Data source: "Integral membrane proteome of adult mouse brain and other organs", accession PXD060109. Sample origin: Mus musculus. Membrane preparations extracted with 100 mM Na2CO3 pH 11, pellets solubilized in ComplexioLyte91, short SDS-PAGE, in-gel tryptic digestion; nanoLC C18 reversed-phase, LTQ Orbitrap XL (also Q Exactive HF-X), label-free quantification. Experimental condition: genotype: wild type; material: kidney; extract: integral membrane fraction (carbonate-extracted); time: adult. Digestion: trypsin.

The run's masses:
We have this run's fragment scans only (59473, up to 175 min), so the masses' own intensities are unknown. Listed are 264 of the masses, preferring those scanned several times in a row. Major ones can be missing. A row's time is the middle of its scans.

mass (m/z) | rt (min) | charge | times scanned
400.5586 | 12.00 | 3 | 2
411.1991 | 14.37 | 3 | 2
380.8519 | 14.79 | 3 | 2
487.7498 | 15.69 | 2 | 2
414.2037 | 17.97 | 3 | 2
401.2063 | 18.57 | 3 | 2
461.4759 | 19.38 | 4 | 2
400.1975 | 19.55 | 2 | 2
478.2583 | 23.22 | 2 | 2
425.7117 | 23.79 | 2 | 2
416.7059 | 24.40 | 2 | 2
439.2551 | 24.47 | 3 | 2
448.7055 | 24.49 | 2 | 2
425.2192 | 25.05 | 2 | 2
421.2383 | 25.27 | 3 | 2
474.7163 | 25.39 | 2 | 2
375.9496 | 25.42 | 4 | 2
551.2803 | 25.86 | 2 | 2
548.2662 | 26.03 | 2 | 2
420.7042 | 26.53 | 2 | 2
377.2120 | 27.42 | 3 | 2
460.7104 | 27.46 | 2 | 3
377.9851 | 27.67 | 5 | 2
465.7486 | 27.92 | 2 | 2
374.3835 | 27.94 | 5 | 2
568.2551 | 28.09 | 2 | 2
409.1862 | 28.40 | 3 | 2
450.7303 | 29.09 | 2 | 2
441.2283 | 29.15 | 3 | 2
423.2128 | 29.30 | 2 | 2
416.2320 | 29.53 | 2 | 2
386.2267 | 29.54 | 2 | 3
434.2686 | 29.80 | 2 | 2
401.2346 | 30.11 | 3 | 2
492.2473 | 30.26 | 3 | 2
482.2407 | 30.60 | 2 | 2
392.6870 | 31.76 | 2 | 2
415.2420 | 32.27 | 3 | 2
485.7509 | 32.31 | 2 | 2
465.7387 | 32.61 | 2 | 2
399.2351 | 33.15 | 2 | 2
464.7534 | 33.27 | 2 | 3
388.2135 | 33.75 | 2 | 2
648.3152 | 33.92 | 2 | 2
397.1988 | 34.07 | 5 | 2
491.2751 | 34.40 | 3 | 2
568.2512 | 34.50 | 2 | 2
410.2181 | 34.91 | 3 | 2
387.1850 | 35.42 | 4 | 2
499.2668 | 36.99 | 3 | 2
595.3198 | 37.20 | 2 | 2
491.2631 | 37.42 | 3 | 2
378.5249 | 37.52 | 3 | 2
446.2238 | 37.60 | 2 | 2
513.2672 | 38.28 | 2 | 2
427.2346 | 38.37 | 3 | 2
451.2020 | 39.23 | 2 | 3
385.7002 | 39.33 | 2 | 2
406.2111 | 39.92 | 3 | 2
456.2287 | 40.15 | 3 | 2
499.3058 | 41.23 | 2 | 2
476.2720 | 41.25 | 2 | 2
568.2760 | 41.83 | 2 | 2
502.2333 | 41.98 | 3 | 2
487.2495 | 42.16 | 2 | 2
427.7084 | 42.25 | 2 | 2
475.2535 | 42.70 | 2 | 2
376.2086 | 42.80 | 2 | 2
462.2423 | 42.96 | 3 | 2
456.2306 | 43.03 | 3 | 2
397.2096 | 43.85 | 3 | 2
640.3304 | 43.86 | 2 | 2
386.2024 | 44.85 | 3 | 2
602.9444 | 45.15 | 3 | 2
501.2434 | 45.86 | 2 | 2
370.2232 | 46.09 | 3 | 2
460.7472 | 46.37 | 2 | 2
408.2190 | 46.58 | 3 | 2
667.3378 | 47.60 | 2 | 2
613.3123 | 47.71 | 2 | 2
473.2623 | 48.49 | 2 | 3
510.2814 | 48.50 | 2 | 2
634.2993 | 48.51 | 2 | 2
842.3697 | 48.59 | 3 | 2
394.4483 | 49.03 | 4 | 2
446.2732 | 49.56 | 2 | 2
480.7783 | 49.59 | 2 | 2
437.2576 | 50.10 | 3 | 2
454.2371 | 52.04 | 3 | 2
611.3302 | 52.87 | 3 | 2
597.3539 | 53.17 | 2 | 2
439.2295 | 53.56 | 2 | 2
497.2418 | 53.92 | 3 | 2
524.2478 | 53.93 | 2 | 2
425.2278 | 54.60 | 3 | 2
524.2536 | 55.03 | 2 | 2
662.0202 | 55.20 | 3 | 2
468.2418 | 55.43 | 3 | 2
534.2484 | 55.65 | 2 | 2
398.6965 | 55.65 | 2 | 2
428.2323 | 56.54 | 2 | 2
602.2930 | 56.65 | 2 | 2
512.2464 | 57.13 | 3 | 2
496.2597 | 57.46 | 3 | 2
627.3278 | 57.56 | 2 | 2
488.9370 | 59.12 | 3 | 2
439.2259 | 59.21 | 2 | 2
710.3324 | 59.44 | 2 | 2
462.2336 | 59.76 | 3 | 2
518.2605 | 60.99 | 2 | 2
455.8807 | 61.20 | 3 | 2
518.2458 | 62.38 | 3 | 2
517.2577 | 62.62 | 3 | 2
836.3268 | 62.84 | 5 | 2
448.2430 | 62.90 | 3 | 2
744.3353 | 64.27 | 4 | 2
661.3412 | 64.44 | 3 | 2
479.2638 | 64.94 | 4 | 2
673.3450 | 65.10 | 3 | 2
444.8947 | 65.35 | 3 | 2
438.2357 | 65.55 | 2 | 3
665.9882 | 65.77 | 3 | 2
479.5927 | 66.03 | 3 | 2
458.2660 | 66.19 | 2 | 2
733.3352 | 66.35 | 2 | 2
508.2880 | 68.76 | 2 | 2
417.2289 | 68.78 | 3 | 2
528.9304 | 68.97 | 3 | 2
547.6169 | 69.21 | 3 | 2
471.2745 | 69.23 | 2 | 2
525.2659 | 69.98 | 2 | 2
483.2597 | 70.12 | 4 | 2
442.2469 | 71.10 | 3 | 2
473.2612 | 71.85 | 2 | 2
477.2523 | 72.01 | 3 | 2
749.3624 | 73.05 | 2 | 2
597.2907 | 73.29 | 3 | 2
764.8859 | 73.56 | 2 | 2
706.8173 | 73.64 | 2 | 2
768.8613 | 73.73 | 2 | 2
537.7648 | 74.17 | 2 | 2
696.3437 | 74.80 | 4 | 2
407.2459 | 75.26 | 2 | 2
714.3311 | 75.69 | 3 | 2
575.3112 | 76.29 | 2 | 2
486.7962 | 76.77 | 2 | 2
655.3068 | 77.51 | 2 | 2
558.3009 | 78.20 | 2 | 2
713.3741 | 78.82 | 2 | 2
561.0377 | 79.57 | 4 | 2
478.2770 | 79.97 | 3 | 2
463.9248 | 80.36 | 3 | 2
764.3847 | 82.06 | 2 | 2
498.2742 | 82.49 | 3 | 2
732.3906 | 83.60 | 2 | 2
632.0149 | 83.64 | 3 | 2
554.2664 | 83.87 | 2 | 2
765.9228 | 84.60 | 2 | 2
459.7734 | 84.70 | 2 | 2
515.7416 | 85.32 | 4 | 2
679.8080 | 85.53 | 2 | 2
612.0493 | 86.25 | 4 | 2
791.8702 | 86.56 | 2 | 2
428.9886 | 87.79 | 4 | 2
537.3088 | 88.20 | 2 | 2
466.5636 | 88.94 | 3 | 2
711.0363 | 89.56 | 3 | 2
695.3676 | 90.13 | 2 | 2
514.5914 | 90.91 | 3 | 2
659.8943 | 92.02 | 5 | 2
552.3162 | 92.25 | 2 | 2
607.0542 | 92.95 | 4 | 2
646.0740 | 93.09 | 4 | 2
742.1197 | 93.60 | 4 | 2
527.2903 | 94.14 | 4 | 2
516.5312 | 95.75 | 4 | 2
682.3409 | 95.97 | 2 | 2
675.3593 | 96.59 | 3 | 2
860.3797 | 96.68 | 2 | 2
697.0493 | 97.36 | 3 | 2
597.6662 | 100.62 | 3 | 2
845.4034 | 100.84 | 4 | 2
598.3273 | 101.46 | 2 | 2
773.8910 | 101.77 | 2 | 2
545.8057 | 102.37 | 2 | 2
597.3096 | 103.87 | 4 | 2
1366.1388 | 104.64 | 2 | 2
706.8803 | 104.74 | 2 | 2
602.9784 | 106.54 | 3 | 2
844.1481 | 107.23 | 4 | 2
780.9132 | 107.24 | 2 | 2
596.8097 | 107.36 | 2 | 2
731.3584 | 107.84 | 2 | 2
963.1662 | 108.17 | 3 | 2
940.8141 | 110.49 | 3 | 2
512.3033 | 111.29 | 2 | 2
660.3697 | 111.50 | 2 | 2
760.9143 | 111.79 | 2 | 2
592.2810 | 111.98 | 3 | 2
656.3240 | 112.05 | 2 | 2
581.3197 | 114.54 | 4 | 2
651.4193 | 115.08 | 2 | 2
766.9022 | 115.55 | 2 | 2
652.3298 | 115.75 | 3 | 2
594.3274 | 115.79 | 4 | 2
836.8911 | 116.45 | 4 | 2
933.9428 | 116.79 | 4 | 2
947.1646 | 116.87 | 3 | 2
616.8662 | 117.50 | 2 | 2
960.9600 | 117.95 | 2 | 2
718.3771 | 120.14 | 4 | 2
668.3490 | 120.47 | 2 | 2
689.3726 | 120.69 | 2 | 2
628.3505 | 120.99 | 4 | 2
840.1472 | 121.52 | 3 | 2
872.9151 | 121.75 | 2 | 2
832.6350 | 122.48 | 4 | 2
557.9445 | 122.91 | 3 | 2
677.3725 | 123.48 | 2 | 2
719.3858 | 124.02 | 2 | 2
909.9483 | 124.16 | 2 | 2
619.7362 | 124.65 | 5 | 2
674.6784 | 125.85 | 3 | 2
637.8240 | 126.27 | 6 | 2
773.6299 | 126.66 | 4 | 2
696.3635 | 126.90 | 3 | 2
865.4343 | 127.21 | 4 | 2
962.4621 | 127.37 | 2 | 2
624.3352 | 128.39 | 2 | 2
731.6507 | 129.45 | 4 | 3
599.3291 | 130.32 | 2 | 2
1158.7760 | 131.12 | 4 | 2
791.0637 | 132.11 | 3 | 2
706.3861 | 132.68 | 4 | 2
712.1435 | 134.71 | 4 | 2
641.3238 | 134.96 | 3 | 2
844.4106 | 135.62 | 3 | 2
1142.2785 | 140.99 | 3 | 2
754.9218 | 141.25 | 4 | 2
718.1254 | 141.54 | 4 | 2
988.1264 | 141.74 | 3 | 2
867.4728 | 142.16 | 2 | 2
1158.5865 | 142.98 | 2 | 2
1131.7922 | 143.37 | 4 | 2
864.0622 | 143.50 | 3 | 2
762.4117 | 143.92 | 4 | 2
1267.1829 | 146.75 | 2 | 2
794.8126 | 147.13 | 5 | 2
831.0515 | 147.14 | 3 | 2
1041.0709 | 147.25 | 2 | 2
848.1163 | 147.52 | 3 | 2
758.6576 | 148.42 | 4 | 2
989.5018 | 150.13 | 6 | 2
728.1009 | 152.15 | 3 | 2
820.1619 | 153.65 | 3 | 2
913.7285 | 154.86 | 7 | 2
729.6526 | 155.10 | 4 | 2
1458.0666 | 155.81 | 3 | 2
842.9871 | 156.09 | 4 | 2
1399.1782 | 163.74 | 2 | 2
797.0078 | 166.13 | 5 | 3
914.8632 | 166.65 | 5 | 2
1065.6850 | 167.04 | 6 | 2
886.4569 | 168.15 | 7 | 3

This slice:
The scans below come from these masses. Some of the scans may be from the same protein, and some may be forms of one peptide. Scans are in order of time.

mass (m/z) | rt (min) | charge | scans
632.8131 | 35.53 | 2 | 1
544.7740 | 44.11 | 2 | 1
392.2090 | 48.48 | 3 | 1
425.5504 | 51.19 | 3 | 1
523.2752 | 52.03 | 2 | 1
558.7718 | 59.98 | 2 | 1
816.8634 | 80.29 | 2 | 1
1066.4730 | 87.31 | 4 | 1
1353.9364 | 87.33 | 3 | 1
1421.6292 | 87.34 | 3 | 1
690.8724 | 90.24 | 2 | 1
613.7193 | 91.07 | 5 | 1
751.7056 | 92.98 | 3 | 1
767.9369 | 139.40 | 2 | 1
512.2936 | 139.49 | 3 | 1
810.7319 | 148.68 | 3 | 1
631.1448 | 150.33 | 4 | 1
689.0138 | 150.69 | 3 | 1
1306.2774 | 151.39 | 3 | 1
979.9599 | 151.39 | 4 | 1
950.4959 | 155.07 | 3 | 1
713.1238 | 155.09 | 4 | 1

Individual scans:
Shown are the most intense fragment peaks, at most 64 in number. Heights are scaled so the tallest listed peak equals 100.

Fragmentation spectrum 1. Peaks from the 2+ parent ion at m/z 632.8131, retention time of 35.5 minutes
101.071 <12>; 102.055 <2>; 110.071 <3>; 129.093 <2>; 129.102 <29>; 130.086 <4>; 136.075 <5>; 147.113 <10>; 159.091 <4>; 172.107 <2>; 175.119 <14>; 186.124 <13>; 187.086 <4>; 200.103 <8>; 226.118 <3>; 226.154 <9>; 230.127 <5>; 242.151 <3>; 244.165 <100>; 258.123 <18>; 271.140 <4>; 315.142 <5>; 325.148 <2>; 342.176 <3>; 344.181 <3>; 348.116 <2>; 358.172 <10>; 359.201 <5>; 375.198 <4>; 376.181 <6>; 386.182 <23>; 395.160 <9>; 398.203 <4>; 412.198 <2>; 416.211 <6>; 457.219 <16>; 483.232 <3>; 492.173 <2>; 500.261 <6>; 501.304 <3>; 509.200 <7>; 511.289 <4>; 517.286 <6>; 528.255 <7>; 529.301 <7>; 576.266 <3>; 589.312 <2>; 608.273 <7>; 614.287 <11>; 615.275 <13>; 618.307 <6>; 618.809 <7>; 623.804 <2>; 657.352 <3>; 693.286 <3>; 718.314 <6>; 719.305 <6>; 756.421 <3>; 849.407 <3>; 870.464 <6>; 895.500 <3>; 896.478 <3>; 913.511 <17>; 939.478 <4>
Putative peptide: GKTEIQVNC(+47.98)PK (fairly confident, 90%)
From: Synaptophysin-like protein 1 (Sypl1, O09117)
Annotated peaks: y2 (244.165); y1-H2O (129.102); b2 (186.124); Q immonium (101.071); y1 (147.113); y2-H2O (226.154); y3 (395.160); y5 (608.273); y4 (509.200); b5 (529.301); b8 (870.464); b4 (416.211); y6-NH3 (719.305); b5-H2O (511.289); y1-NH3 (130.086); b4-H2O (398.203); int(TEI) (344.181); b6 (657.352); int(QVN) (342.176); y7 (849.407); b7 (756.421); a5 (501.304); precursor-H2O++ (623.804); y4-NH3 (492.173); E immonium (102.055)

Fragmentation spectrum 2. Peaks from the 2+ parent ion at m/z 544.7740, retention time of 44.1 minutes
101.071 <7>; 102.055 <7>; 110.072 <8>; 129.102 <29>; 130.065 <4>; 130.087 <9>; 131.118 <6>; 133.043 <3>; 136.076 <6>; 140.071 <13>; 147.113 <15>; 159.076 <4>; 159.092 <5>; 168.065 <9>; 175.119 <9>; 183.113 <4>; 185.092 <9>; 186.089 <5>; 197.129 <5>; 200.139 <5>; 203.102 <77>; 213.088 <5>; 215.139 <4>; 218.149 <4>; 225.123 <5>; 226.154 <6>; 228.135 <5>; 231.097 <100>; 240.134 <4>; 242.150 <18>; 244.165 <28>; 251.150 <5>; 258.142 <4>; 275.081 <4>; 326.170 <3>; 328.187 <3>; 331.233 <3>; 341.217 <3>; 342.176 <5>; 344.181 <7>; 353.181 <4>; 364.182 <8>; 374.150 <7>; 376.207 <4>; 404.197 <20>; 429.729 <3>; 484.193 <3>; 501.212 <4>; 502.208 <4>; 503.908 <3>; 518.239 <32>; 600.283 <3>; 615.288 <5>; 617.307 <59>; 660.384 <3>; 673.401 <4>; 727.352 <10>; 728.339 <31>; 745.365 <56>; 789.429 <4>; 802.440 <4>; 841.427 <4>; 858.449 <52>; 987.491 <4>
Putative peptide: TEIQVNC(+57.02)PK (confident, 99%)
From: Synaptophysin-like protein 1 (Sypl1, O09117)
Annotated peaks: b2 (231.097); a2 (203.102); y5 (617.307); y6 (745.365); y7 (858.449); y4 (518.239); y6-NH3 (728.339); y1-H2O (129.102); y2 (244.165); y3 (404.197); int(IQ) (242.150); y1 (147.113); y1-NH3 (130.087); Q immonium (101.071); b3 (344.181); int(VNC(+57.02)) (374.150); E immonium (102.055); y2-H2O (226.154); int(QVN) (342.176); int(QV) (228.135); b2-H2O (213.088); int(QV-CO) (200.139); int(QVNC(+57.02)) (502.208); y7-NH3 (841.427); y4-NH3 (501.212); y8 (987.491); int(NC(+57.02)) (275.081); y7++ (429.729); y5-NH3 (600.283); C(cam) immonium (133.043); int(IQV) (341.217); b3-H2O (326.170)

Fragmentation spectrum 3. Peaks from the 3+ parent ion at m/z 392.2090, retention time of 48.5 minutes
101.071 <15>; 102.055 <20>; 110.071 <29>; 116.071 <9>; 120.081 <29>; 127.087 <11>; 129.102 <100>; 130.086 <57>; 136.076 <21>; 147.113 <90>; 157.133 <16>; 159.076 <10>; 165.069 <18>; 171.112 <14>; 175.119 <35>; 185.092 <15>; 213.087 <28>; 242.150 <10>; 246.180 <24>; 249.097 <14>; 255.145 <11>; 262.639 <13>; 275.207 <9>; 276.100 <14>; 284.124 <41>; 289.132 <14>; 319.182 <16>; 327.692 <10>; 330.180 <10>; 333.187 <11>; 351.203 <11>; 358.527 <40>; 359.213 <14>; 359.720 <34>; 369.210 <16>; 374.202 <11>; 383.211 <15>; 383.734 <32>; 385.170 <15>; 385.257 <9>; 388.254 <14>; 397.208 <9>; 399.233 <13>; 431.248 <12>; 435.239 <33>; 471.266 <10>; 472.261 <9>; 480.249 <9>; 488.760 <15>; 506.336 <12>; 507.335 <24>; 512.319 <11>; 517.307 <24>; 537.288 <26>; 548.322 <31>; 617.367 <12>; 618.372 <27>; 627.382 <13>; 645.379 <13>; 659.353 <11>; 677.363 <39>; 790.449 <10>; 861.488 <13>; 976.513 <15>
Putative peptide: TPDAIELC(+57.02)KK (confident, 99%)
From: Acetyl-coenzyme A transporter 1 (Slc33a1, Q99J27)
Annotated peaks: y1-H2O (129.102); y1 (147.113); y1-NH3 (130.086); int(PDA) (284.124); y9+++ (358.527); y5 (677.363); y3 (435.239); y4 (548.322); y9++ (537.288); E immonium (102.055); y8 (976.513); y8++ (488.760); b4 (385.170); a2 (171.112); y7 (861.488); y7++ (431.248); y5-H2O (659.353); y6 (790.449); y5-H2O++ (330.180); b5-H2O (480.249); y2 (275.207); int(PDAI) (397.208)

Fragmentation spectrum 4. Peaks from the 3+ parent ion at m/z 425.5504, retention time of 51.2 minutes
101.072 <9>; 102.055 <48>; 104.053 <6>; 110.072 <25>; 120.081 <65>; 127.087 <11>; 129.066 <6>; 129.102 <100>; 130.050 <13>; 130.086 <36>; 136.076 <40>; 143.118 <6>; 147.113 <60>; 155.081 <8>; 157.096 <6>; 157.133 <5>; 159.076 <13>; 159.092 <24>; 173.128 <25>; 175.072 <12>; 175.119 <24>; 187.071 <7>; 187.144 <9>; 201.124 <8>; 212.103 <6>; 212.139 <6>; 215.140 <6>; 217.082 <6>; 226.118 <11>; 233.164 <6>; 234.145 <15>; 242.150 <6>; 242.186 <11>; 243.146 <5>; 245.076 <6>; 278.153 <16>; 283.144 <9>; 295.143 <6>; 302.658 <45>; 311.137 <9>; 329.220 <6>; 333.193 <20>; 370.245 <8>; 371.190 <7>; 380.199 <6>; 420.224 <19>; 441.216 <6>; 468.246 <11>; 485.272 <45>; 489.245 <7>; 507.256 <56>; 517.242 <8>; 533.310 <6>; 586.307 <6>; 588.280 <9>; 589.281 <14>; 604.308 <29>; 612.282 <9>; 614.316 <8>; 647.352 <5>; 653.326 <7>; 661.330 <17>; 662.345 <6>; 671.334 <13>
Putative peptide: KLQDEGPSSWK (confident, 99%)
From: Acetyl-coenzyme A transporter 1 (Slc33a1, Q99J27)
Annotated peaks: y1-H2O (129.102); y1 (147.113); y4 (507.256); E immonium (102.055); y5++ (302.658); b4 (485.272); y1-NH3 (130.086); y5 (604.308); W immonium (159.092); y2 (333.193); y3 (420.224); y6 (661.330); int(EG-CO) (159.076); b6 (671.334); int(SS) (175.072); int(GP-CO) (127.087); b2 (242.186); b4-NH3 (468.246); Q immonium (101.072); b5 (614.316); int(GP) (155.081); b3 (370.245); b6-H2O (653.326); y4-H2O (489.245); int(EG) (187.071); int(DE) (245.076); int(LQ) (242.150); int(DE-CO) (217.082)

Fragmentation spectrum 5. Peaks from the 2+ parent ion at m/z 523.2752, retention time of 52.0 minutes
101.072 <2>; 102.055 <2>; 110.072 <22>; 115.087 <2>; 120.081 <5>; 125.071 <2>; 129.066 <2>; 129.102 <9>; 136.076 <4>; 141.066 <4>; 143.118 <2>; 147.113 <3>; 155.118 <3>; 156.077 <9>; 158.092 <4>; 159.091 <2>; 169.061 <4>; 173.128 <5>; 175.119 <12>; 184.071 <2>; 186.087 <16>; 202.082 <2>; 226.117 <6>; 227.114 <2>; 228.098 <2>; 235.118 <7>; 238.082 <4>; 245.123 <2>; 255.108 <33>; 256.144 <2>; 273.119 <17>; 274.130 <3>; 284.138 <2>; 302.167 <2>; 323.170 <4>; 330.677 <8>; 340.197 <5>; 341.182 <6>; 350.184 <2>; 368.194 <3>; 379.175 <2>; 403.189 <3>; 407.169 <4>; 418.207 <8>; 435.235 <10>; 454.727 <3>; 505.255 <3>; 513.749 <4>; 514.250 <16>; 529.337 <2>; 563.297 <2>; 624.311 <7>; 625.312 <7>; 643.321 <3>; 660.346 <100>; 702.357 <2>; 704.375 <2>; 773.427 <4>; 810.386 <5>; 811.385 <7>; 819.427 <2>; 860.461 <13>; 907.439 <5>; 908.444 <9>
Putative peptide: ANSIPQPYR (confident, 99%)
From: Claudin-19 (Cldn19, Q9ET38)
Annotated peaks: y5 (660.346); b3-H2O (255.108); b3 (273.119); b2 (186.087); y7 (860.461); y1 (175.119); y3 (435.235); y5++ (330.677); y3-NH3 (418.207); int(PQ) (226.117); int(PQP) (323.170); a2 (158.092); Y immonium (136.076); y6 (773.427); b2-NH3 (169.061); y5-NH3 (643.321); b4-H2O (368.194); Q immonium (101.072); a3 (245.123); int(NS-H2O) (184.071); y4 (563.297); int(NS) (202.082)

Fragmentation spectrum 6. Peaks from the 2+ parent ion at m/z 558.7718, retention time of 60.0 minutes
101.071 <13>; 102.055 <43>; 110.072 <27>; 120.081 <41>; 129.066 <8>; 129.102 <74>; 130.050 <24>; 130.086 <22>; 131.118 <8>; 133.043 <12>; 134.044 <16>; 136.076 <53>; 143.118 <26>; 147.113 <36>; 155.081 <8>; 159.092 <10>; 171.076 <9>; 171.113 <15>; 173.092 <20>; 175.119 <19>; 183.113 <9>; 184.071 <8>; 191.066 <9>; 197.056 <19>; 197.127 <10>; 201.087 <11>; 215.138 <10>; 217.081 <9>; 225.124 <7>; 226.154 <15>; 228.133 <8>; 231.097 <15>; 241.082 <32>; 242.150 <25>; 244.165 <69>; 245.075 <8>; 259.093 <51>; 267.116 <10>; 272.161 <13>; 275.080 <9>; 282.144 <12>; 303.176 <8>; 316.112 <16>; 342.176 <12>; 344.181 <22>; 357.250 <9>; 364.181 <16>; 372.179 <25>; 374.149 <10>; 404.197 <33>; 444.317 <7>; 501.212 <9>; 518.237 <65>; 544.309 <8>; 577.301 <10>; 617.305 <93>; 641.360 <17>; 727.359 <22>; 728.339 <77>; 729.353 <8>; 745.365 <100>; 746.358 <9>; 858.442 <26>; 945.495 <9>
Relative to scan 2, this peptide measures about 28.00 Da heavier. Shared peaks include that scan's y1, y2, y3, y4, y5, y6 and y7. Moved by the same mass: that scan's b2 to 259.093, b3 to 372.179.
Putative peptide: (+27.99)-TEIQVNC(+57.02)PK (fairly confident, 90%)
From: Synaptophysin-like protein 1 (Sypl1, O09117)
Annotated peaks: y6 (745.365); y5 (617.305); y6-NH3 (728.339); y1-H2O (129.102); y2 (244.165); y4 (518.237); b2 (259.093); a1 (102.055); y1 (147.113); y3 (404.197); b2-H2O (241.082); y7 (858.442); b3 (372.179); int(IQ) (242.150); b1 (130.050); y1-NH3 (130.086); a3 (344.181); a2 (231.097); y2-H2O (226.154); Q immonium (101.071); int(QVN) (342.176); C(cam) immonium (133.043); int(VNC(+57.02)) (374.149); int(NC(+57.02)) (275.080); y4-NH3 (501.212); int(QV) (228.133)

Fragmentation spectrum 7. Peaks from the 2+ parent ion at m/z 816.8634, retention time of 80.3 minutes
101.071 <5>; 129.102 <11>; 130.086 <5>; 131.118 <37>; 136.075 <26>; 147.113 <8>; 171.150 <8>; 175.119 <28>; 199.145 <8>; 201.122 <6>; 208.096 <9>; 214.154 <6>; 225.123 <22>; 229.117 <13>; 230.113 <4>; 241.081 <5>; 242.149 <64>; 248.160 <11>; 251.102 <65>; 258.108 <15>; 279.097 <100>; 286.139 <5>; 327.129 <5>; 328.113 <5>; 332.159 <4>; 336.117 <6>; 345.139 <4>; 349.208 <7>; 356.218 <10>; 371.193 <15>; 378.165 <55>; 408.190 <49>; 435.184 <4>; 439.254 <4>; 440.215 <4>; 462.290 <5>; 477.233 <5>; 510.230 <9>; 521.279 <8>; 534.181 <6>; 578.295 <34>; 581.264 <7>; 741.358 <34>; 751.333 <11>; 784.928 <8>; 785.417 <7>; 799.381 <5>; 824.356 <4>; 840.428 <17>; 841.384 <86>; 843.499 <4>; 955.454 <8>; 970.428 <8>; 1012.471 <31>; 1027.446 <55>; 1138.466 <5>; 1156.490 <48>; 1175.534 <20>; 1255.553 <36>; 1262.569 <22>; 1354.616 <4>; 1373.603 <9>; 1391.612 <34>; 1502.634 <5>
Putative peptide: DYVVEGEPYAGYDR (confident, 99%)
From: Glycosaminoglycan xylosylkinase (Fam20b, Q8VCS3)
Annotated peaks: b2 (279.097); y7 (841.384); a2 (251.102); y9 (1027.446); b3 (378.165); y10 (1156.490); y11 (1255.553); y1 (175.119); Y immonium (136.075); int(VE) (229.117); y4 (510.230); int(VV) (199.145); int(VV-CO) (171.150); y8 (970.428); y5 (581.264); int(VE-CO) (201.122); int(GYD) (336.117); b4 (477.233); int(VEG) (286.139); y12 (1354.616); y7-NH3 (824.356); int(PYA) (332.159)
Likely co-fragmented peptide: IQESYGDVYGIC(+57.02)TK, charge 2, m/z 816.88; its peaks: y1 (147.113); b2 (242.149); y2 (248.160); b3 (371.193); y3 (408.190); y5 (578.295); y6 (741.358); y7 (840.428); y8 (955.454); y9 (1012.471); y10 (1175.534); y11 (1262.569); y12 (1391.612)

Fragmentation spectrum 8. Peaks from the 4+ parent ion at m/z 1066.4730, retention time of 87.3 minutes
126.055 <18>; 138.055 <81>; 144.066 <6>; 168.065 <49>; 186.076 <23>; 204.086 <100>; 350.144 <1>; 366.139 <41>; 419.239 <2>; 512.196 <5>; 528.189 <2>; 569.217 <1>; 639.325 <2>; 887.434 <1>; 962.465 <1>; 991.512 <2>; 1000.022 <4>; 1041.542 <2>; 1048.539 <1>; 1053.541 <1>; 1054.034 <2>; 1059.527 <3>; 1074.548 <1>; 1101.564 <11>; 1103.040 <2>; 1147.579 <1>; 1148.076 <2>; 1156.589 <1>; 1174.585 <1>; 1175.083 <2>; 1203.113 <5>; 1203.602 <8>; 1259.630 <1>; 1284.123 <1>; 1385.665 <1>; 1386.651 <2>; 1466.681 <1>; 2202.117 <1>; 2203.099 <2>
Putative peptide: VGVNKNQTVTATFGYPFR, glycosylated (about 2264 Da of glycan, composition uncertain) (fairly confident, 90%)
From: Synaptophysin-like protein 1 (Sypl1, O09117)
Annotated peaks: oxonium HexNAc (204.086); oxonium HexNAc fragment (138.055); oxonium HexNAc-2H2O (168.065); oxonium HexHexNAc (366.139); oxonium HexNAc-H2O (186.076); Y1++ (1101.564); oxonium HexNAc fragment (144.066); oxonium HexHexNAcFuc (512.196); Y2++ (1203.113); Y0++ (1000.022); y9 (1059.527); y3 (419.239); Y1+Fuc++ M+1 (1175.083); y5 (639.325); oxonium Hex2HexNAc (528.189); y7 (887.434); y11 (1259.630); Y1 (2202.117); Y3++ (1284.123); Y1+Fuc++ (1174.585)

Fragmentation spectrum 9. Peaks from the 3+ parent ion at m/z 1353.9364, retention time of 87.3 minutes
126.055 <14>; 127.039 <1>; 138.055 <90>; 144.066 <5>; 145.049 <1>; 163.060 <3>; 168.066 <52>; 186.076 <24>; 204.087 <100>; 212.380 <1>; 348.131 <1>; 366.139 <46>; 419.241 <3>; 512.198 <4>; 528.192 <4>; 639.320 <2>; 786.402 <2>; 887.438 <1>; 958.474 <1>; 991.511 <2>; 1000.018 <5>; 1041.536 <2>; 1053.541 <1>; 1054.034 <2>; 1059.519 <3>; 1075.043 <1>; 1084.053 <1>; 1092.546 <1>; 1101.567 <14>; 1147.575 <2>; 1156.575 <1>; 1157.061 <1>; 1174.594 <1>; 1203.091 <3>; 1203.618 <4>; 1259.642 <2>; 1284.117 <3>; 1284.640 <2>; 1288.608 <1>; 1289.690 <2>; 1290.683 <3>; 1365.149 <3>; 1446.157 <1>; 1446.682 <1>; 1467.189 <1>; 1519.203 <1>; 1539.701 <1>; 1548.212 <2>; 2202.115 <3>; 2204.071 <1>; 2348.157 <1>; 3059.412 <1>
Putative peptide: VGVNKNQTVTATFGYPFR with an N-glycan of about 2061 Da, composition not settled (fairly confident, 90%)
From: Synaptophysin-like protein 1 (Sypl1, O09117)
Annotated peaks: oxonium HexNAc (204.087); oxonium HexNAc fragment (138.055); oxonium HexNAc-2H2O (168.066); oxonium HexHexNAc (366.139); oxonium HexNAc-H2O (186.076); Y1++ (1101.567); oxonium HexNAc fragment (144.066); Y0++ (1000.018); oxonium HexHexNAcFuc (512.198); oxonium Hex2HexNAc (528.192); y3 (419.241); y9 (1059.519); Y4++ (1365.149); Y1 (2202.115); Y3++ (1284.117); Y2++ (1203.091); y5 (639.320); y11 (1259.642); y6 (786.402); Y5++ (1446.157); Y1+Fuc (2348.157); y7 (887.438); y8 (958.474); Y1+Fuc++ (1174.594)

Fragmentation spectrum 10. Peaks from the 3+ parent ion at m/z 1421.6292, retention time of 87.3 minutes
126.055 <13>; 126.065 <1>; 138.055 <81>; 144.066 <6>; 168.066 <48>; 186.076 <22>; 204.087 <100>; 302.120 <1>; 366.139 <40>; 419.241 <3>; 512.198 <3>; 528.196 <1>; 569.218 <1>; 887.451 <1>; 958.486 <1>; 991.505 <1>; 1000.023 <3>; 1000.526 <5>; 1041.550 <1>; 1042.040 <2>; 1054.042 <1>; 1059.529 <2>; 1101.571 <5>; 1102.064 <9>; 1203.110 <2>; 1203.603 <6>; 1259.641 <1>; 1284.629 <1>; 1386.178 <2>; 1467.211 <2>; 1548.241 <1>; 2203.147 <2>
Putative peptide: VGVNKNQTVTATFGYPFR carrying about 2264 Da of N-glycan of unsettled composition (fairly confident, 90%)
From: Synaptophysin-like protein 1 (Sypl1, O09117)
Annotated peaks: oxonium HexNAc (204.087); oxonium HexNAc fragment (138.055); oxonium HexNAc-2H2O (168.066); oxonium HexHexNAc (366.139); oxonium HexNAc-H2O (186.076); Y1++ M+1 (1102.064); oxonium HexNAc fragment (144.066); Y0++ M+1 (1000.526); Y1++ (1101.571); y3 (419.241); Y0++ (1000.023); oxonium HexHexNAcFuc (512.198); y9 (1059.529); Y2++ (1203.110); b10 (1041.550); y11 (1259.641); oxonium Hex2HexNAc (528.196); y8 (958.486); y7 (887.451)

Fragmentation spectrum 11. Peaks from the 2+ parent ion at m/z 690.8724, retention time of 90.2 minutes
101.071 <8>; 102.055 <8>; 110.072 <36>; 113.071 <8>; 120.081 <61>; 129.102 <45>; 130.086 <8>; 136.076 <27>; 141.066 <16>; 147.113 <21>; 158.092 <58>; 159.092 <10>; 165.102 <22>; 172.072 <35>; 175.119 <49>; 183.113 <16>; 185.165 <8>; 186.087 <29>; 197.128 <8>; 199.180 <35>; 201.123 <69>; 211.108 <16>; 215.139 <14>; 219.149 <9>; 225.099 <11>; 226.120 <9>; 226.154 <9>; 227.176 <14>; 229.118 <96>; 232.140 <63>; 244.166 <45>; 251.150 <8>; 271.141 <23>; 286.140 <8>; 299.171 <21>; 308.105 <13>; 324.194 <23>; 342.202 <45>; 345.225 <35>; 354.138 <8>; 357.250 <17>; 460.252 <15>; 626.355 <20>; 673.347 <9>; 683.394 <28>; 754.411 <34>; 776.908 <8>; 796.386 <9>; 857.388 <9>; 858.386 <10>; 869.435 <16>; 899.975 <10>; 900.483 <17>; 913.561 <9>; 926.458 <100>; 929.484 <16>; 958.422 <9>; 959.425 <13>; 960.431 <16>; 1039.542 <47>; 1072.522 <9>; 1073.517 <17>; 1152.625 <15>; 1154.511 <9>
Putative peptide: EVLLGDAGPGDLPK (confident, 99%)
From: Acetyl-coenzyme A transporter 1 (Slc33a1, Q99J27)
Annotated peaks: y10 (926.458); b2 (229.118); a2 (201.123); y11 (1039.542); y2 (244.166); y1-H2O (129.102); b3 (342.202); y8 (754.411); b3-H2O (324.194); y1 (147.113); y6 (626.355); y3 (357.250); y9 (869.435); b2-H2O (211.108); y12 (1152.625); int(AGP) (226.120); y2-H2O (226.154); y1-NH3 (130.086); int(LGD) (286.140); a1 (102.055)

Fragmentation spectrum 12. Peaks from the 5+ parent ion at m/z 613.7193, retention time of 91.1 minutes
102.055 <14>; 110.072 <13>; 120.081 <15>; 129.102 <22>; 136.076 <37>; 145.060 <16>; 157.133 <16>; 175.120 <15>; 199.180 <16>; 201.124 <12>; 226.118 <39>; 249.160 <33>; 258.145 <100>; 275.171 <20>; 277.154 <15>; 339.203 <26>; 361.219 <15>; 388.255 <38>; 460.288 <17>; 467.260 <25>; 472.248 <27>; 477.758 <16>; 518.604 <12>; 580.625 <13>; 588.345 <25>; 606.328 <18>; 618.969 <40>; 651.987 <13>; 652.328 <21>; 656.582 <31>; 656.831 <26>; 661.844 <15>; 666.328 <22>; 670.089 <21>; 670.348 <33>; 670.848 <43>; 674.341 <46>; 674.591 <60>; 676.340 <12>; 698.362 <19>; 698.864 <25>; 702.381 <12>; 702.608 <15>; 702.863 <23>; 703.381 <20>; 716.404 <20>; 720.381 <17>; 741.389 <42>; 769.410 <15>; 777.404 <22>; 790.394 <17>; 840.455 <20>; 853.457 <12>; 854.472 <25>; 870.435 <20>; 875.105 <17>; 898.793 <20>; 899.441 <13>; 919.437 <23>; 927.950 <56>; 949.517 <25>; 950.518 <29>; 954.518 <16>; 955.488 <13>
Putative peptide: none found

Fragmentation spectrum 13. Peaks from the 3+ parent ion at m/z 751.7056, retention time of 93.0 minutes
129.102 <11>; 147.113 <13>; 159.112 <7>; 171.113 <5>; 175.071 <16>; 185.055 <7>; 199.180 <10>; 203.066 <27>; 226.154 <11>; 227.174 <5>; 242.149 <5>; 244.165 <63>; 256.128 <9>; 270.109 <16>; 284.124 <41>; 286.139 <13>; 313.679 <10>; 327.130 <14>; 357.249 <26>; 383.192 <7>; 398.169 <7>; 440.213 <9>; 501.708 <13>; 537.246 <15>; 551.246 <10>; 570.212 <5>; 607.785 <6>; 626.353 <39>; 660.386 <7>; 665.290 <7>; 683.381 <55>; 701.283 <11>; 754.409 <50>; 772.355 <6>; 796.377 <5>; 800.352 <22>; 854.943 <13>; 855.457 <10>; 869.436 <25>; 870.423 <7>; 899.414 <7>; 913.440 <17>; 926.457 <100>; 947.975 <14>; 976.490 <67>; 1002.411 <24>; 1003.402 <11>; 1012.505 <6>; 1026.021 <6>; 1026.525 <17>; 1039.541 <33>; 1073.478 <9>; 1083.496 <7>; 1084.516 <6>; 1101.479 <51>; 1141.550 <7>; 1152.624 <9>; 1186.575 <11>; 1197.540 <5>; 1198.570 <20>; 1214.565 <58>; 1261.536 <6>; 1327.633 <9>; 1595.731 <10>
Relative to scan 11, this peptide measures about 872.36 Da heavier. The peaks in common include that scan's y2, y3, y6, y8, y9, y10, y11 and y12. Moved by the same mass: scan 11's b2 to 1101.479 (b11 here), b3 to 1214.565 (b12 here).
Putative peptide: DSVGGEGDREVLLGDAGPGDLPK (confident, 99%)
From: Acetyl-coenzyme A transporter 1 (Slc33a1, Q99J27)
Annotated peaks: y10 (926.457); y20++ (976.490); y2 (244.165); b12 (1214.565); b11 (1101.479); y8 (754.409); b3-H2O (284.124); y6 (626.353); y11 (1039.541); b2 (203.066); y3 (357.249); y9 (869.436); b10 (1002.411); a2 (175.071); int(PGD) (270.109); int(GPGD) (327.130); y19++ (947.975); y1 (147.113); y17++ (854.943); int(LGD) (286.139); b10++ (501.708); y2-H2O (226.154); a12 (1186.575); y1-H2O (129.102); y6++ (313.679); b11++ (551.246); int(LL-CO) (199.180); y12 (1152.624); a11 (1073.478); int(PGDL) (383.192); b5-H2O (398.169); b2-H2O (185.055); y21++ (1026.021); b12++ (607.785); b12-NH3 (1197.540); int(LG) (171.113); int(LL) (227.174)

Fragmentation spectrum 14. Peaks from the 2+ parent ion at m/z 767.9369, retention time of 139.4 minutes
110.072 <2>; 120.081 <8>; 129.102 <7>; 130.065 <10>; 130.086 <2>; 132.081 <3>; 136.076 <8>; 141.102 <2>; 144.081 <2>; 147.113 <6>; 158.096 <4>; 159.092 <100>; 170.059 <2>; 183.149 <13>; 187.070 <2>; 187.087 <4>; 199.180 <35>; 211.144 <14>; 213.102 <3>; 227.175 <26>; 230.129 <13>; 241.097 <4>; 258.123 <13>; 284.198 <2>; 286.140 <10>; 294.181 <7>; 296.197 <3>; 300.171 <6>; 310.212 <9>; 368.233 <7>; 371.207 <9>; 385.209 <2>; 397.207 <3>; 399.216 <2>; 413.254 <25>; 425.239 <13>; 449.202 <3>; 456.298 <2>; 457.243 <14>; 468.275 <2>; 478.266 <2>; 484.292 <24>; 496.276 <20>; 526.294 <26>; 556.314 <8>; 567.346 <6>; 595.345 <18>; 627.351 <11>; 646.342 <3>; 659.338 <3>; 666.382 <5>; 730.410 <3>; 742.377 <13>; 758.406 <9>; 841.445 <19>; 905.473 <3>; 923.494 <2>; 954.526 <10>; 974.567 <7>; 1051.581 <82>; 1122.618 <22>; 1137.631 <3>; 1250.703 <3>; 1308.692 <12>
Putative peptide: LLWAPLVDAVYFK (confident, 99%)
From: Acetyl-coenzyme A transporter 1 (Slc33a1, Q99J27)
Annotated peaks: W immonium (159.092); y9 (1051.581); a2 (199.180); y9++ (526.294); b2 (227.175); b3 (413.254); b4 (484.292); y10 (1122.618); int(PLVDA) (496.276); y7 (841.445); int(PLVDAV) (595.345); int(PL) (211.144); y3 (457.243); y6 (742.377); int(PLVD) (425.239); int(PL-CO) (183.149); int(WA) (258.123); int(WA-CO) (230.129); y11 (1308.692); y5 (627.351); int(VDA) (286.140); y8 (954.526); int(LWA) (371.207); int(PLV) (310.212); Y immonium (136.076); F immonium (120.081); y4 (556.314); y1-H2O (129.102); y2 (294.181); int(LW) (300.171); y1 (147.113); y11-NH3++ (646.342); int(DAVY) (449.202); y1-NH3 (130.086); int(DA) (187.070); a4 (456.298); int(VDAV) (385.209)

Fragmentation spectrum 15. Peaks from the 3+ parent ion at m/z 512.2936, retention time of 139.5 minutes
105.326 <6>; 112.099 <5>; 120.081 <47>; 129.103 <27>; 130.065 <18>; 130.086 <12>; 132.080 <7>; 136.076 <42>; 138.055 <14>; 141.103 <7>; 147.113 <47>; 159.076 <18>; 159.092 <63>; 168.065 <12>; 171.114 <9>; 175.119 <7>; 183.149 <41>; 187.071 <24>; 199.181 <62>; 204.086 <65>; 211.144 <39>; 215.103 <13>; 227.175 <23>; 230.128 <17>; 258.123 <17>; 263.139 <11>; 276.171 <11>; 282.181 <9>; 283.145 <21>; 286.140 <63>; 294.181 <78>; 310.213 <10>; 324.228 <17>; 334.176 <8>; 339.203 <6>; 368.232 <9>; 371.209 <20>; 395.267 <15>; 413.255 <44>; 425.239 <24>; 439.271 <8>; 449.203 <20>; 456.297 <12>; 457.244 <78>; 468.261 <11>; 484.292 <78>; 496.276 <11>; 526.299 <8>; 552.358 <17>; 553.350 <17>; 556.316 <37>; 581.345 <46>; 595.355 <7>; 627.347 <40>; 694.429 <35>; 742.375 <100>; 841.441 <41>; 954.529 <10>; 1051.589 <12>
Same neutral mass as scan 14, at another charge and at about the same time. Recurring here: scan 14's y3, y4, y5, y6, y7, y8, y9 and y9++.
Putative peptide: LLWAPLVDAVYFK (confident, 99%)
From: Acetyl-coenzyme A transporter 1 (Slc33a1, Q99J27)
Annotated peaks: y6 (742.375); b4 (484.292); y3 (457.244); y2 (294.181); W immonium (159.092); int(VDA) (286.140); a2 (199.181); F immonium (120.081); y1 (147.113); b5 (581.345); b3 (413.255); Y immonium (136.076); int(PL-CO) (183.149); y7 (841.441); y5 (627.347); int(PL) (211.144); y4 (556.316); b6 (694.429); y1-H2O (129.103); int(PLVD) (425.239); int(DA) (187.071); b2 (227.175); int(LWA) (371.209); int(DAVY) (449.203); int(DA-CO) (159.076); int(WA-CO) (230.128); a5 (553.350); int(WA) (258.123); int(VD) (215.103); a4 (456.297); y9 (1051.589); y1-NH3 (130.086); int(PLVDA) (496.276); int(VY) (263.139); y2-H2O (276.171); int(LWAP) (468.261); y8 (954.529); int(PLV) (310.213); int(APL) (282.181); int(AV) (171.114); y9++ (526.299); int(AVY) (334.176)

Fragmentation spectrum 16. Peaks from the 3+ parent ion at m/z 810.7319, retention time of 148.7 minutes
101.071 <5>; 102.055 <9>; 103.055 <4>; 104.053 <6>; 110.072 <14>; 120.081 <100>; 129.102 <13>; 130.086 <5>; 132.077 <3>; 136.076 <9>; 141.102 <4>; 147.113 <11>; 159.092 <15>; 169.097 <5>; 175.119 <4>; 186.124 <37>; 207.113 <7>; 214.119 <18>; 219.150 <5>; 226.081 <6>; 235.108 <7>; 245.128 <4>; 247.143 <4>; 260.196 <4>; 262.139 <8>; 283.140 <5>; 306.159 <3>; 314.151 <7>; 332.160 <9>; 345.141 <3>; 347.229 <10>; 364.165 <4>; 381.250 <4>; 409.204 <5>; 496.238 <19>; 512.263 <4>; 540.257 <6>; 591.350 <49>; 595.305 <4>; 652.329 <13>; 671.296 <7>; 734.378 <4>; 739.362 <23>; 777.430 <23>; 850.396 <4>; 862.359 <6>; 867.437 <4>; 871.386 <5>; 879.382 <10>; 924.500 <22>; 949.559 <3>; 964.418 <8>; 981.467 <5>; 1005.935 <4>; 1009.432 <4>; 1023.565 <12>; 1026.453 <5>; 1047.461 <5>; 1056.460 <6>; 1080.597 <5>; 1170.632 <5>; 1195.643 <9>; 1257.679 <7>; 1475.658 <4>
Putative peptide: NVSYTDQAFFSFVFWPFSLK (confident, 99%)
From: Acetyl-coenzyme A transporter 1 (Slc33a1, Q99J27)
Annotated peaks: F immonium (120.081); y5 (591.350); a2 (186.124); y6 (777.430); y7 (924.500); b2 (214.119); W immonium (159.092); y1-H2O (129.102); y8 (1023.565); y1 (147.113); b8 (879.382); y3 (347.229); int(PFS) (332.160); Y immonium (136.076); int(PFS-H2O) (314.151); int(FS-CO) (207.113); int(FS) (235.108); b8-NH3 (862.359); y1-NH3 (130.086); int(FV-CO) (219.150); Q immonium (101.071); y9 (1170.632); b3-H2O (283.140); b9 (1026.453); int(FV) (247.143); y14-NH3++ (867.437); y2 (260.196); int(PF) (245.128); b9-NH3 (1009.432); int(TDQ) (345.141)
Likely co-fragmented peptide: MTVAHMWFDNQIHEADTTENQSGVSFDK, charge 4, m/z 810.36; its peaks: y2 (262.139); y4 (496.238); b5 (540.257); y5 (595.305); y6 (652.329); b6 (671.296); y7 (739.362); y9 (981.467)

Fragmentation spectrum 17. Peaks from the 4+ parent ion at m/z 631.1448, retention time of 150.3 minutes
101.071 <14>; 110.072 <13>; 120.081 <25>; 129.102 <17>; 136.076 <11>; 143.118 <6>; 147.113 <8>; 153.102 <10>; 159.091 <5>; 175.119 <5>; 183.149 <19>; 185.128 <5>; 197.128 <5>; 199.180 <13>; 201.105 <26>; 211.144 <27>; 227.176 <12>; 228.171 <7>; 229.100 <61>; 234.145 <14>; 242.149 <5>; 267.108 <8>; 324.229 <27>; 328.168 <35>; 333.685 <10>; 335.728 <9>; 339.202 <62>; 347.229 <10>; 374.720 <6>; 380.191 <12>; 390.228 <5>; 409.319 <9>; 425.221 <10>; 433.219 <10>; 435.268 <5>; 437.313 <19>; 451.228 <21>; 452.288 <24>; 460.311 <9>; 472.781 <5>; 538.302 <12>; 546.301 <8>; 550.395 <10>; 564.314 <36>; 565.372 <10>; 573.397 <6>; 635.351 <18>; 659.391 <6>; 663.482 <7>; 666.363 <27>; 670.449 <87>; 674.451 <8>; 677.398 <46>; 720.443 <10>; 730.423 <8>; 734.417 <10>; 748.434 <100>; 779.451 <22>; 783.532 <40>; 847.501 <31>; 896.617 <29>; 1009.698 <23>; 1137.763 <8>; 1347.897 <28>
Putative peptide: EHLALLAVPMVPLQIILPLLISK (confident, 98%)
From: Acetyl-coenzyme A transporter 1 (Slc33a1, Q99J27)
Annotated peaks: b7 (748.434); y6 (670.449); b6++ (339.202); int(PM) (229.100); b6 (677.398); y7 (783.532); b5 (564.314); int(VPM) (328.168); b8 (847.501); y8 (896.617); y12 (1347.897); int(PL) (211.144); int(ILP) (324.229); int(PMVPLQ) (666.363); int(PM-CO) (201.105); int(PLQI) (452.288); y9 (1009.698); b4 (451.228); int(PL-CO) (183.149); int(IILP) (437.313); y1-H2O (129.102); y2 (234.145); Q immonium (101.071); H immonium (110.072); int(LL-CO) (199.180); b3 (380.191); int(LL) (227.176); b10++ (538.302); b4-H2O (433.219); y3 (347.229); a7 (720.443); int(PMVP) (425.221); int(PLQII) (565.372); y4 (460.311); y6++ (335.728); b2 (267.108); b5-H2O (546.301); b7-H2O (730.423); y1 (147.113); y12++ (674.451); y10 (1137.763); y5 (573.397); b6-H2O (659.391); b7++ (374.720); int(LQ) (242.149); b9++ (472.781); int(VP) (197.128); int(LA) (185.128); int(HLAL) (435.268)

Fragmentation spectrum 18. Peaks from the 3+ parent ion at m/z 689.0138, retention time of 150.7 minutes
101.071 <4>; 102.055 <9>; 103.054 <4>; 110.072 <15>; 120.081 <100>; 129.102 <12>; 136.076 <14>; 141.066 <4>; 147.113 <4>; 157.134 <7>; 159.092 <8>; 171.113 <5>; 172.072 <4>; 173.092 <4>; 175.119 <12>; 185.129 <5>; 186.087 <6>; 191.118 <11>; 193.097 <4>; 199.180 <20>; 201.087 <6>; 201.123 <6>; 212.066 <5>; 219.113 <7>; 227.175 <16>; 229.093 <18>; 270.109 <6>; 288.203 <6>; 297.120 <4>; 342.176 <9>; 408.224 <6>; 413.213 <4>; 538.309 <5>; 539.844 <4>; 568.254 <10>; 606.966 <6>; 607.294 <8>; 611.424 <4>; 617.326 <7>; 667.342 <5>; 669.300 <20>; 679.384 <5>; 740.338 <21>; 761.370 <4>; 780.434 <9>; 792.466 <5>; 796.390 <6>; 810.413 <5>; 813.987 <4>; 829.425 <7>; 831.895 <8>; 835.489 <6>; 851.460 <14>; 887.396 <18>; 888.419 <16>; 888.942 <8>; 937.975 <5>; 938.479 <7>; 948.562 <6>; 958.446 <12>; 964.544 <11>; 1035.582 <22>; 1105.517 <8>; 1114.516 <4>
Putative peptide: ILEWFASIFAFATC(+57.02)GGFK (confident, 99%)
From: Synaptophysin-like protein 1 (Sypl1, O09117)
Annotated peaks: F immonium (120.081); y7 (740.338); a2 (199.180); y6 (669.300); b2 (227.175); y9 (958.446); y1-H2O (129.102); int(FA-CO) (191.118); y5 (568.254); E immonium (102.055); W immonium (159.092); y10 (1105.517); b7-H2O (829.425); int(FA) (219.113); y4 (408.224); int(SI) (201.123); y1 (147.113); int(AT) (173.092)

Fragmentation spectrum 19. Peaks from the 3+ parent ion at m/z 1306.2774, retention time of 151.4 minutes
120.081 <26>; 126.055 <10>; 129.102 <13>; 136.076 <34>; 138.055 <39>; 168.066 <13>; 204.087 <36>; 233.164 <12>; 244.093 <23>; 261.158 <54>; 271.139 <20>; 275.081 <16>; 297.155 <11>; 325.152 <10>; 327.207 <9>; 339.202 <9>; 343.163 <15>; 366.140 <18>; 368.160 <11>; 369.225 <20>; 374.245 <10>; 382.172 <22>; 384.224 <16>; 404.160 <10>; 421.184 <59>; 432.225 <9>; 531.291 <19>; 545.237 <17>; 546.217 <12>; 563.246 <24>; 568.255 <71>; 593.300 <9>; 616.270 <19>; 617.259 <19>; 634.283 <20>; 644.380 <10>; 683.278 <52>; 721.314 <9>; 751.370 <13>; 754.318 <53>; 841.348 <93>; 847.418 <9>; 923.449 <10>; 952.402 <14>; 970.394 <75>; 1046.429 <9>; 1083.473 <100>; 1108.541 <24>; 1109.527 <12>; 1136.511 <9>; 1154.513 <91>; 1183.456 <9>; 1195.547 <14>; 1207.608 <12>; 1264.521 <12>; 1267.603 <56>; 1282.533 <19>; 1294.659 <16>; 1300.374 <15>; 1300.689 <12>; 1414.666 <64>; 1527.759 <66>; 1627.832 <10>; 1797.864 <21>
Putative peptide: ENVGYASTC(+57.02)NSVGQTAGYFLGNVLFLALESADFC(+57.02)NK (confident, 99%)
From: Acetyl-coenzyme A transporter 1 (Slc33a1, Q99J27)
Annotated peaks: y9 (1083.473); y7 (841.348); y10 (1154.513); y8 (970.394); y4 (568.255); y13 (1527.759); y12 (1414.666); y3 (421.184); y11 (1267.603); y2 (261.158); y6 (754.318); y5 (683.278); Y immonium (136.076); F immonium (120.081); b5 (563.246); b2 (244.093); b4-H2O (382.172); y16 (1797.864); int(NVG) (271.139); b6 (634.283); b6-NH3 (617.259); b6-H2O (616.270); b12 (1282.533); b5-H2O (545.237); int(LGNV) (384.224); int(C(+57.02)N) (275.081); b3 (343.163); y1-H2O (129.102); b12-H2O (1264.521); b5-NH3 (546.217); int(GYF) (368.160); b3-H2O (325.152); y3-NH3 (404.160); int(LFL) (374.245); b11 (1183.456); b7 (721.314); y10-H2O (1136.511); int(FLGN) (432.225)

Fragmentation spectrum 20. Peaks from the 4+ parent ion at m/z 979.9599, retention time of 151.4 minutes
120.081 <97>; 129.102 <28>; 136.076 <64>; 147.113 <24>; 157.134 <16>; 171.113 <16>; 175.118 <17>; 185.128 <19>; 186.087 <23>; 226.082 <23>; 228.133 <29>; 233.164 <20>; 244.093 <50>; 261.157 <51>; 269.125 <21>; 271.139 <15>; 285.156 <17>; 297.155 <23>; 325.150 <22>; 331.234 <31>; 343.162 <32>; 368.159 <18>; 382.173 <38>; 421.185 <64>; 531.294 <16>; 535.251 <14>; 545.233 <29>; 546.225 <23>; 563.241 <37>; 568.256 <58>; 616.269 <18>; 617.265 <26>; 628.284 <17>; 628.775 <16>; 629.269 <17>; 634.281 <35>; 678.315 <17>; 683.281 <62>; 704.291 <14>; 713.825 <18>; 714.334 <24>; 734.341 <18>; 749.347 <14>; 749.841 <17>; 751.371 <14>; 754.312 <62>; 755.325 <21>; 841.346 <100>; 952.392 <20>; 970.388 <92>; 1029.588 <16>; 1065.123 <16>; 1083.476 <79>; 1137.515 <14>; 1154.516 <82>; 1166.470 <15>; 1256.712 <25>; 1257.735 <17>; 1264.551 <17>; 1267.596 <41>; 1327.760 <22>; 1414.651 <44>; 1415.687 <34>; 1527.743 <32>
Same neutral mass as scan 19, at another charge and at about the same time. Recurring here: scan 19's y6, y7, y8, y9, y10, y11, y12 and y13.
Putative peptide: ENVGYASTC(+57.02)NSVGQTAGYFLGNVLFLALESADFC(+57.02)NK (fairly confident, 90%)
From: Acetyl-coenzyme A transporter 1 (Slc33a1, Q99J27)
Annotated peaks: y7 (841.346); F immonium (120.081); y8 (970.388); y10 (1154.516); y9 (1083.476); Y immonium (136.076); y3 (421.185); y6 (754.312); y5 (683.281); y4 (568.256); y2 (261.157); b2 (244.093); y12 (1414.651); y11 (1267.596); b4-H2O (382.173); b5 (563.241); b6 (634.281); y13 (1527.743); b3 (343.162); b5-H2O (545.233); y1-H2O (129.102); b6-NH3 (617.265); y1 (147.113); b5-NH3 (546.225); int(GQ) (186.087); b2-H2O (226.082); b3-H2O (325.150); y8-H2O (952.392); int(LA) (185.128); b6-H2O (616.269); int(GYF) (368.159); int(VGQ) (285.156); int(LG) (171.113); int(LA-CO) (157.134); int(NVG) (271.139); a5 (535.251); b7-NH3 (704.291)

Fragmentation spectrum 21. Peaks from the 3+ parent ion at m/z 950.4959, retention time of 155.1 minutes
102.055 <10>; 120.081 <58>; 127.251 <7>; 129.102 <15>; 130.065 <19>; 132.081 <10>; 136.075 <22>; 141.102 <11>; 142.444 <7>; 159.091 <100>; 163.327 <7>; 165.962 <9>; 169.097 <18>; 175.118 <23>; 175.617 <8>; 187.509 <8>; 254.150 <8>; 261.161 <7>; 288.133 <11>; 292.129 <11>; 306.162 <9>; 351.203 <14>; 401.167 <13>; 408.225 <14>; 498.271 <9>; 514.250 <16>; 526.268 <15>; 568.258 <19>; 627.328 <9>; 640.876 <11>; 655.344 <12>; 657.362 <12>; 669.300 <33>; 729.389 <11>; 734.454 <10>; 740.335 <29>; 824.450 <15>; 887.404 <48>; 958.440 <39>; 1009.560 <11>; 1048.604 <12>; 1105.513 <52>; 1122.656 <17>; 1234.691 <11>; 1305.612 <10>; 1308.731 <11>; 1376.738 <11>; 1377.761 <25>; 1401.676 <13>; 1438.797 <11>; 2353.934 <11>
Against scan 18, this peptide measures about 784.45 Da heavier. The peaks in common include that scan's y4, y5, y6, y7, y9 and y10.
Putative peptide: EPLGFIKILEWFASIFAFATC(+57.02)GGFK (fairly confident, 90%)
From: Synaptophysin-like protein 1 (Sypl1, O09117)
Annotated peaks: W immonium (159.091); F immonium (120.081); y10 (1105.513); y8 (887.404); y9 (958.440); y6 (669.300); y7 (740.335); y5 (568.258); b10-H2O (1122.656); b5-H2O (526.268); y1-H2O (129.102); y4 (408.225); y3 (351.203); b6 (657.362); b11-H2O (1308.731); y12 (1305.612); a1 (102.055); int(FI) (261.161)

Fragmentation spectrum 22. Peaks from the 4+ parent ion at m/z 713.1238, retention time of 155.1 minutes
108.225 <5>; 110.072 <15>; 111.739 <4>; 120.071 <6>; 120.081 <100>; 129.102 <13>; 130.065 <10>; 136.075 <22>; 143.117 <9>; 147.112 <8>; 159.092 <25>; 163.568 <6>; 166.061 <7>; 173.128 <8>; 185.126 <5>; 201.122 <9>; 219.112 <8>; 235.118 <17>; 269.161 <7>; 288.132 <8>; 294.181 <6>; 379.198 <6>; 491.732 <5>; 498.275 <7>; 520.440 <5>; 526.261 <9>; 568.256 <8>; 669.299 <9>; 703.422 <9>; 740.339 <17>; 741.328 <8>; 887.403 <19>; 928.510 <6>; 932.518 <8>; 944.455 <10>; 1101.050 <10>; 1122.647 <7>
Same neutral mass as scan 21, at another charge and at about the same time. Shared peaks include that scan's y5, y6, y7 and y8.
Putative peptide: EPLGFIKILEWFASIFAFATC(+57.02)GGFK (fairly confident, 90%)
From: Synaptophysin-like protein 1 (Sypl1, O09117)
Annotated peaks: F immonium (120.081); W immonium (159.092); y8 (887.403); y7 (740.339); y1-H2O (129.102); int(SI) (201.122); b5-H2O (526.261); y6 (669.299); y1 (147.112); y5 (568.256); int(SI-CO) (173.128); int(FA) (219.112); b10-H2O (1122.647); y2 (294.181); b4-H2O (379.198)

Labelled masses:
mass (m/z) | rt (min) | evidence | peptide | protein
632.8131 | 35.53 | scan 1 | GKTEIQVNC(+47.98)PK | Sypl1
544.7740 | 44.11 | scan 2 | TEIQVNC(+57.02)PK | Sypl1
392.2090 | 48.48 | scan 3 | TPDAIELC(+57.02)KK | Slc33a1
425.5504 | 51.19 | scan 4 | KLQDEGPSSWK | Slc33a1
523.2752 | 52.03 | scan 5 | ANSIPQPYR | Cldn19
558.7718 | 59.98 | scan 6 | (+27.99)-TEIQVNC(+57.02)PK | Sypl1
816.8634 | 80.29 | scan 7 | DYVVEGEPYAGYDR | Fam20b
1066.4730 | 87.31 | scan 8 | VGVNKNQTVTATFGYPFR with an N-glycan of about 2264 Da, composition not settled | Sypl1
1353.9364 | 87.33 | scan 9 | VGVNKNQTVTATFGYPFR carrying about 2061 Da of N-glycan of unsettled composition | Sypl1
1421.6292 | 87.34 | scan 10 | VGVNKNQTVTATFGYPFR carrying about 2264 Da of N-glycan of unsettled composition | Sypl1
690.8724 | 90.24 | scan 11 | EVLLGDAGPGDLPK | Slc33a1
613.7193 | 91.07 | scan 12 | not assigned | -
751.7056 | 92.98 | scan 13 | DSVGGEGDREVLLGDAGPGDLPK | Slc33a1
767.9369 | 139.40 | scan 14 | LLWAPLVDAVYFK | Slc33a1
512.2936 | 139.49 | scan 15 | LLWAPLVDAVYFK | Slc33a1
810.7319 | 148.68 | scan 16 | NVSYTDQAFFSFVFWPFSLK | Slc33a1
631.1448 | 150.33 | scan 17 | EHLALLAVPMVPLQIILPLLISK | Slc33a1
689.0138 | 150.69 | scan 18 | ILEWFASIFAFATC(+57.02)GGFK | Sypl1
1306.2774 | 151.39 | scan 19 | ENVGYASTC(+57.02)NSVGQTAGYFLGNVLFLALESADFC(+57.02)NK | Slc33a1
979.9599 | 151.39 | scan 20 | ENVGYASTC(+57.02)NSVGQTAGYFLGNVLFLALESADFC(+57.02)NK | Slc33a1
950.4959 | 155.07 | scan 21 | EPLGFIKILEWFASIFAFATC(+57.02)GGFK | Sypl1
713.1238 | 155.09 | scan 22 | EPLGFIKILEWFASIFAFATC(+57.02)GGFK | Sypl1

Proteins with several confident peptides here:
- Scans 1, 2, 6, 8, 9, 10, 18, 21 and 22: 5 peptides of Synaptophysin-like protein 1 (Sypl1, O09117). These scans cover residues 31-84 of its 261 residues.
- Scans 3, 4, 11, 13, 14, 15, 16, 17, 19 and 20: 8 peptides of Acetyl-coenzyme A transporter 1 (Slc33a1, Q99J27). These scans cover residues 41-63, 103-135, 208-243, 344-366, 490-499 and 535-545 of its 550 residues.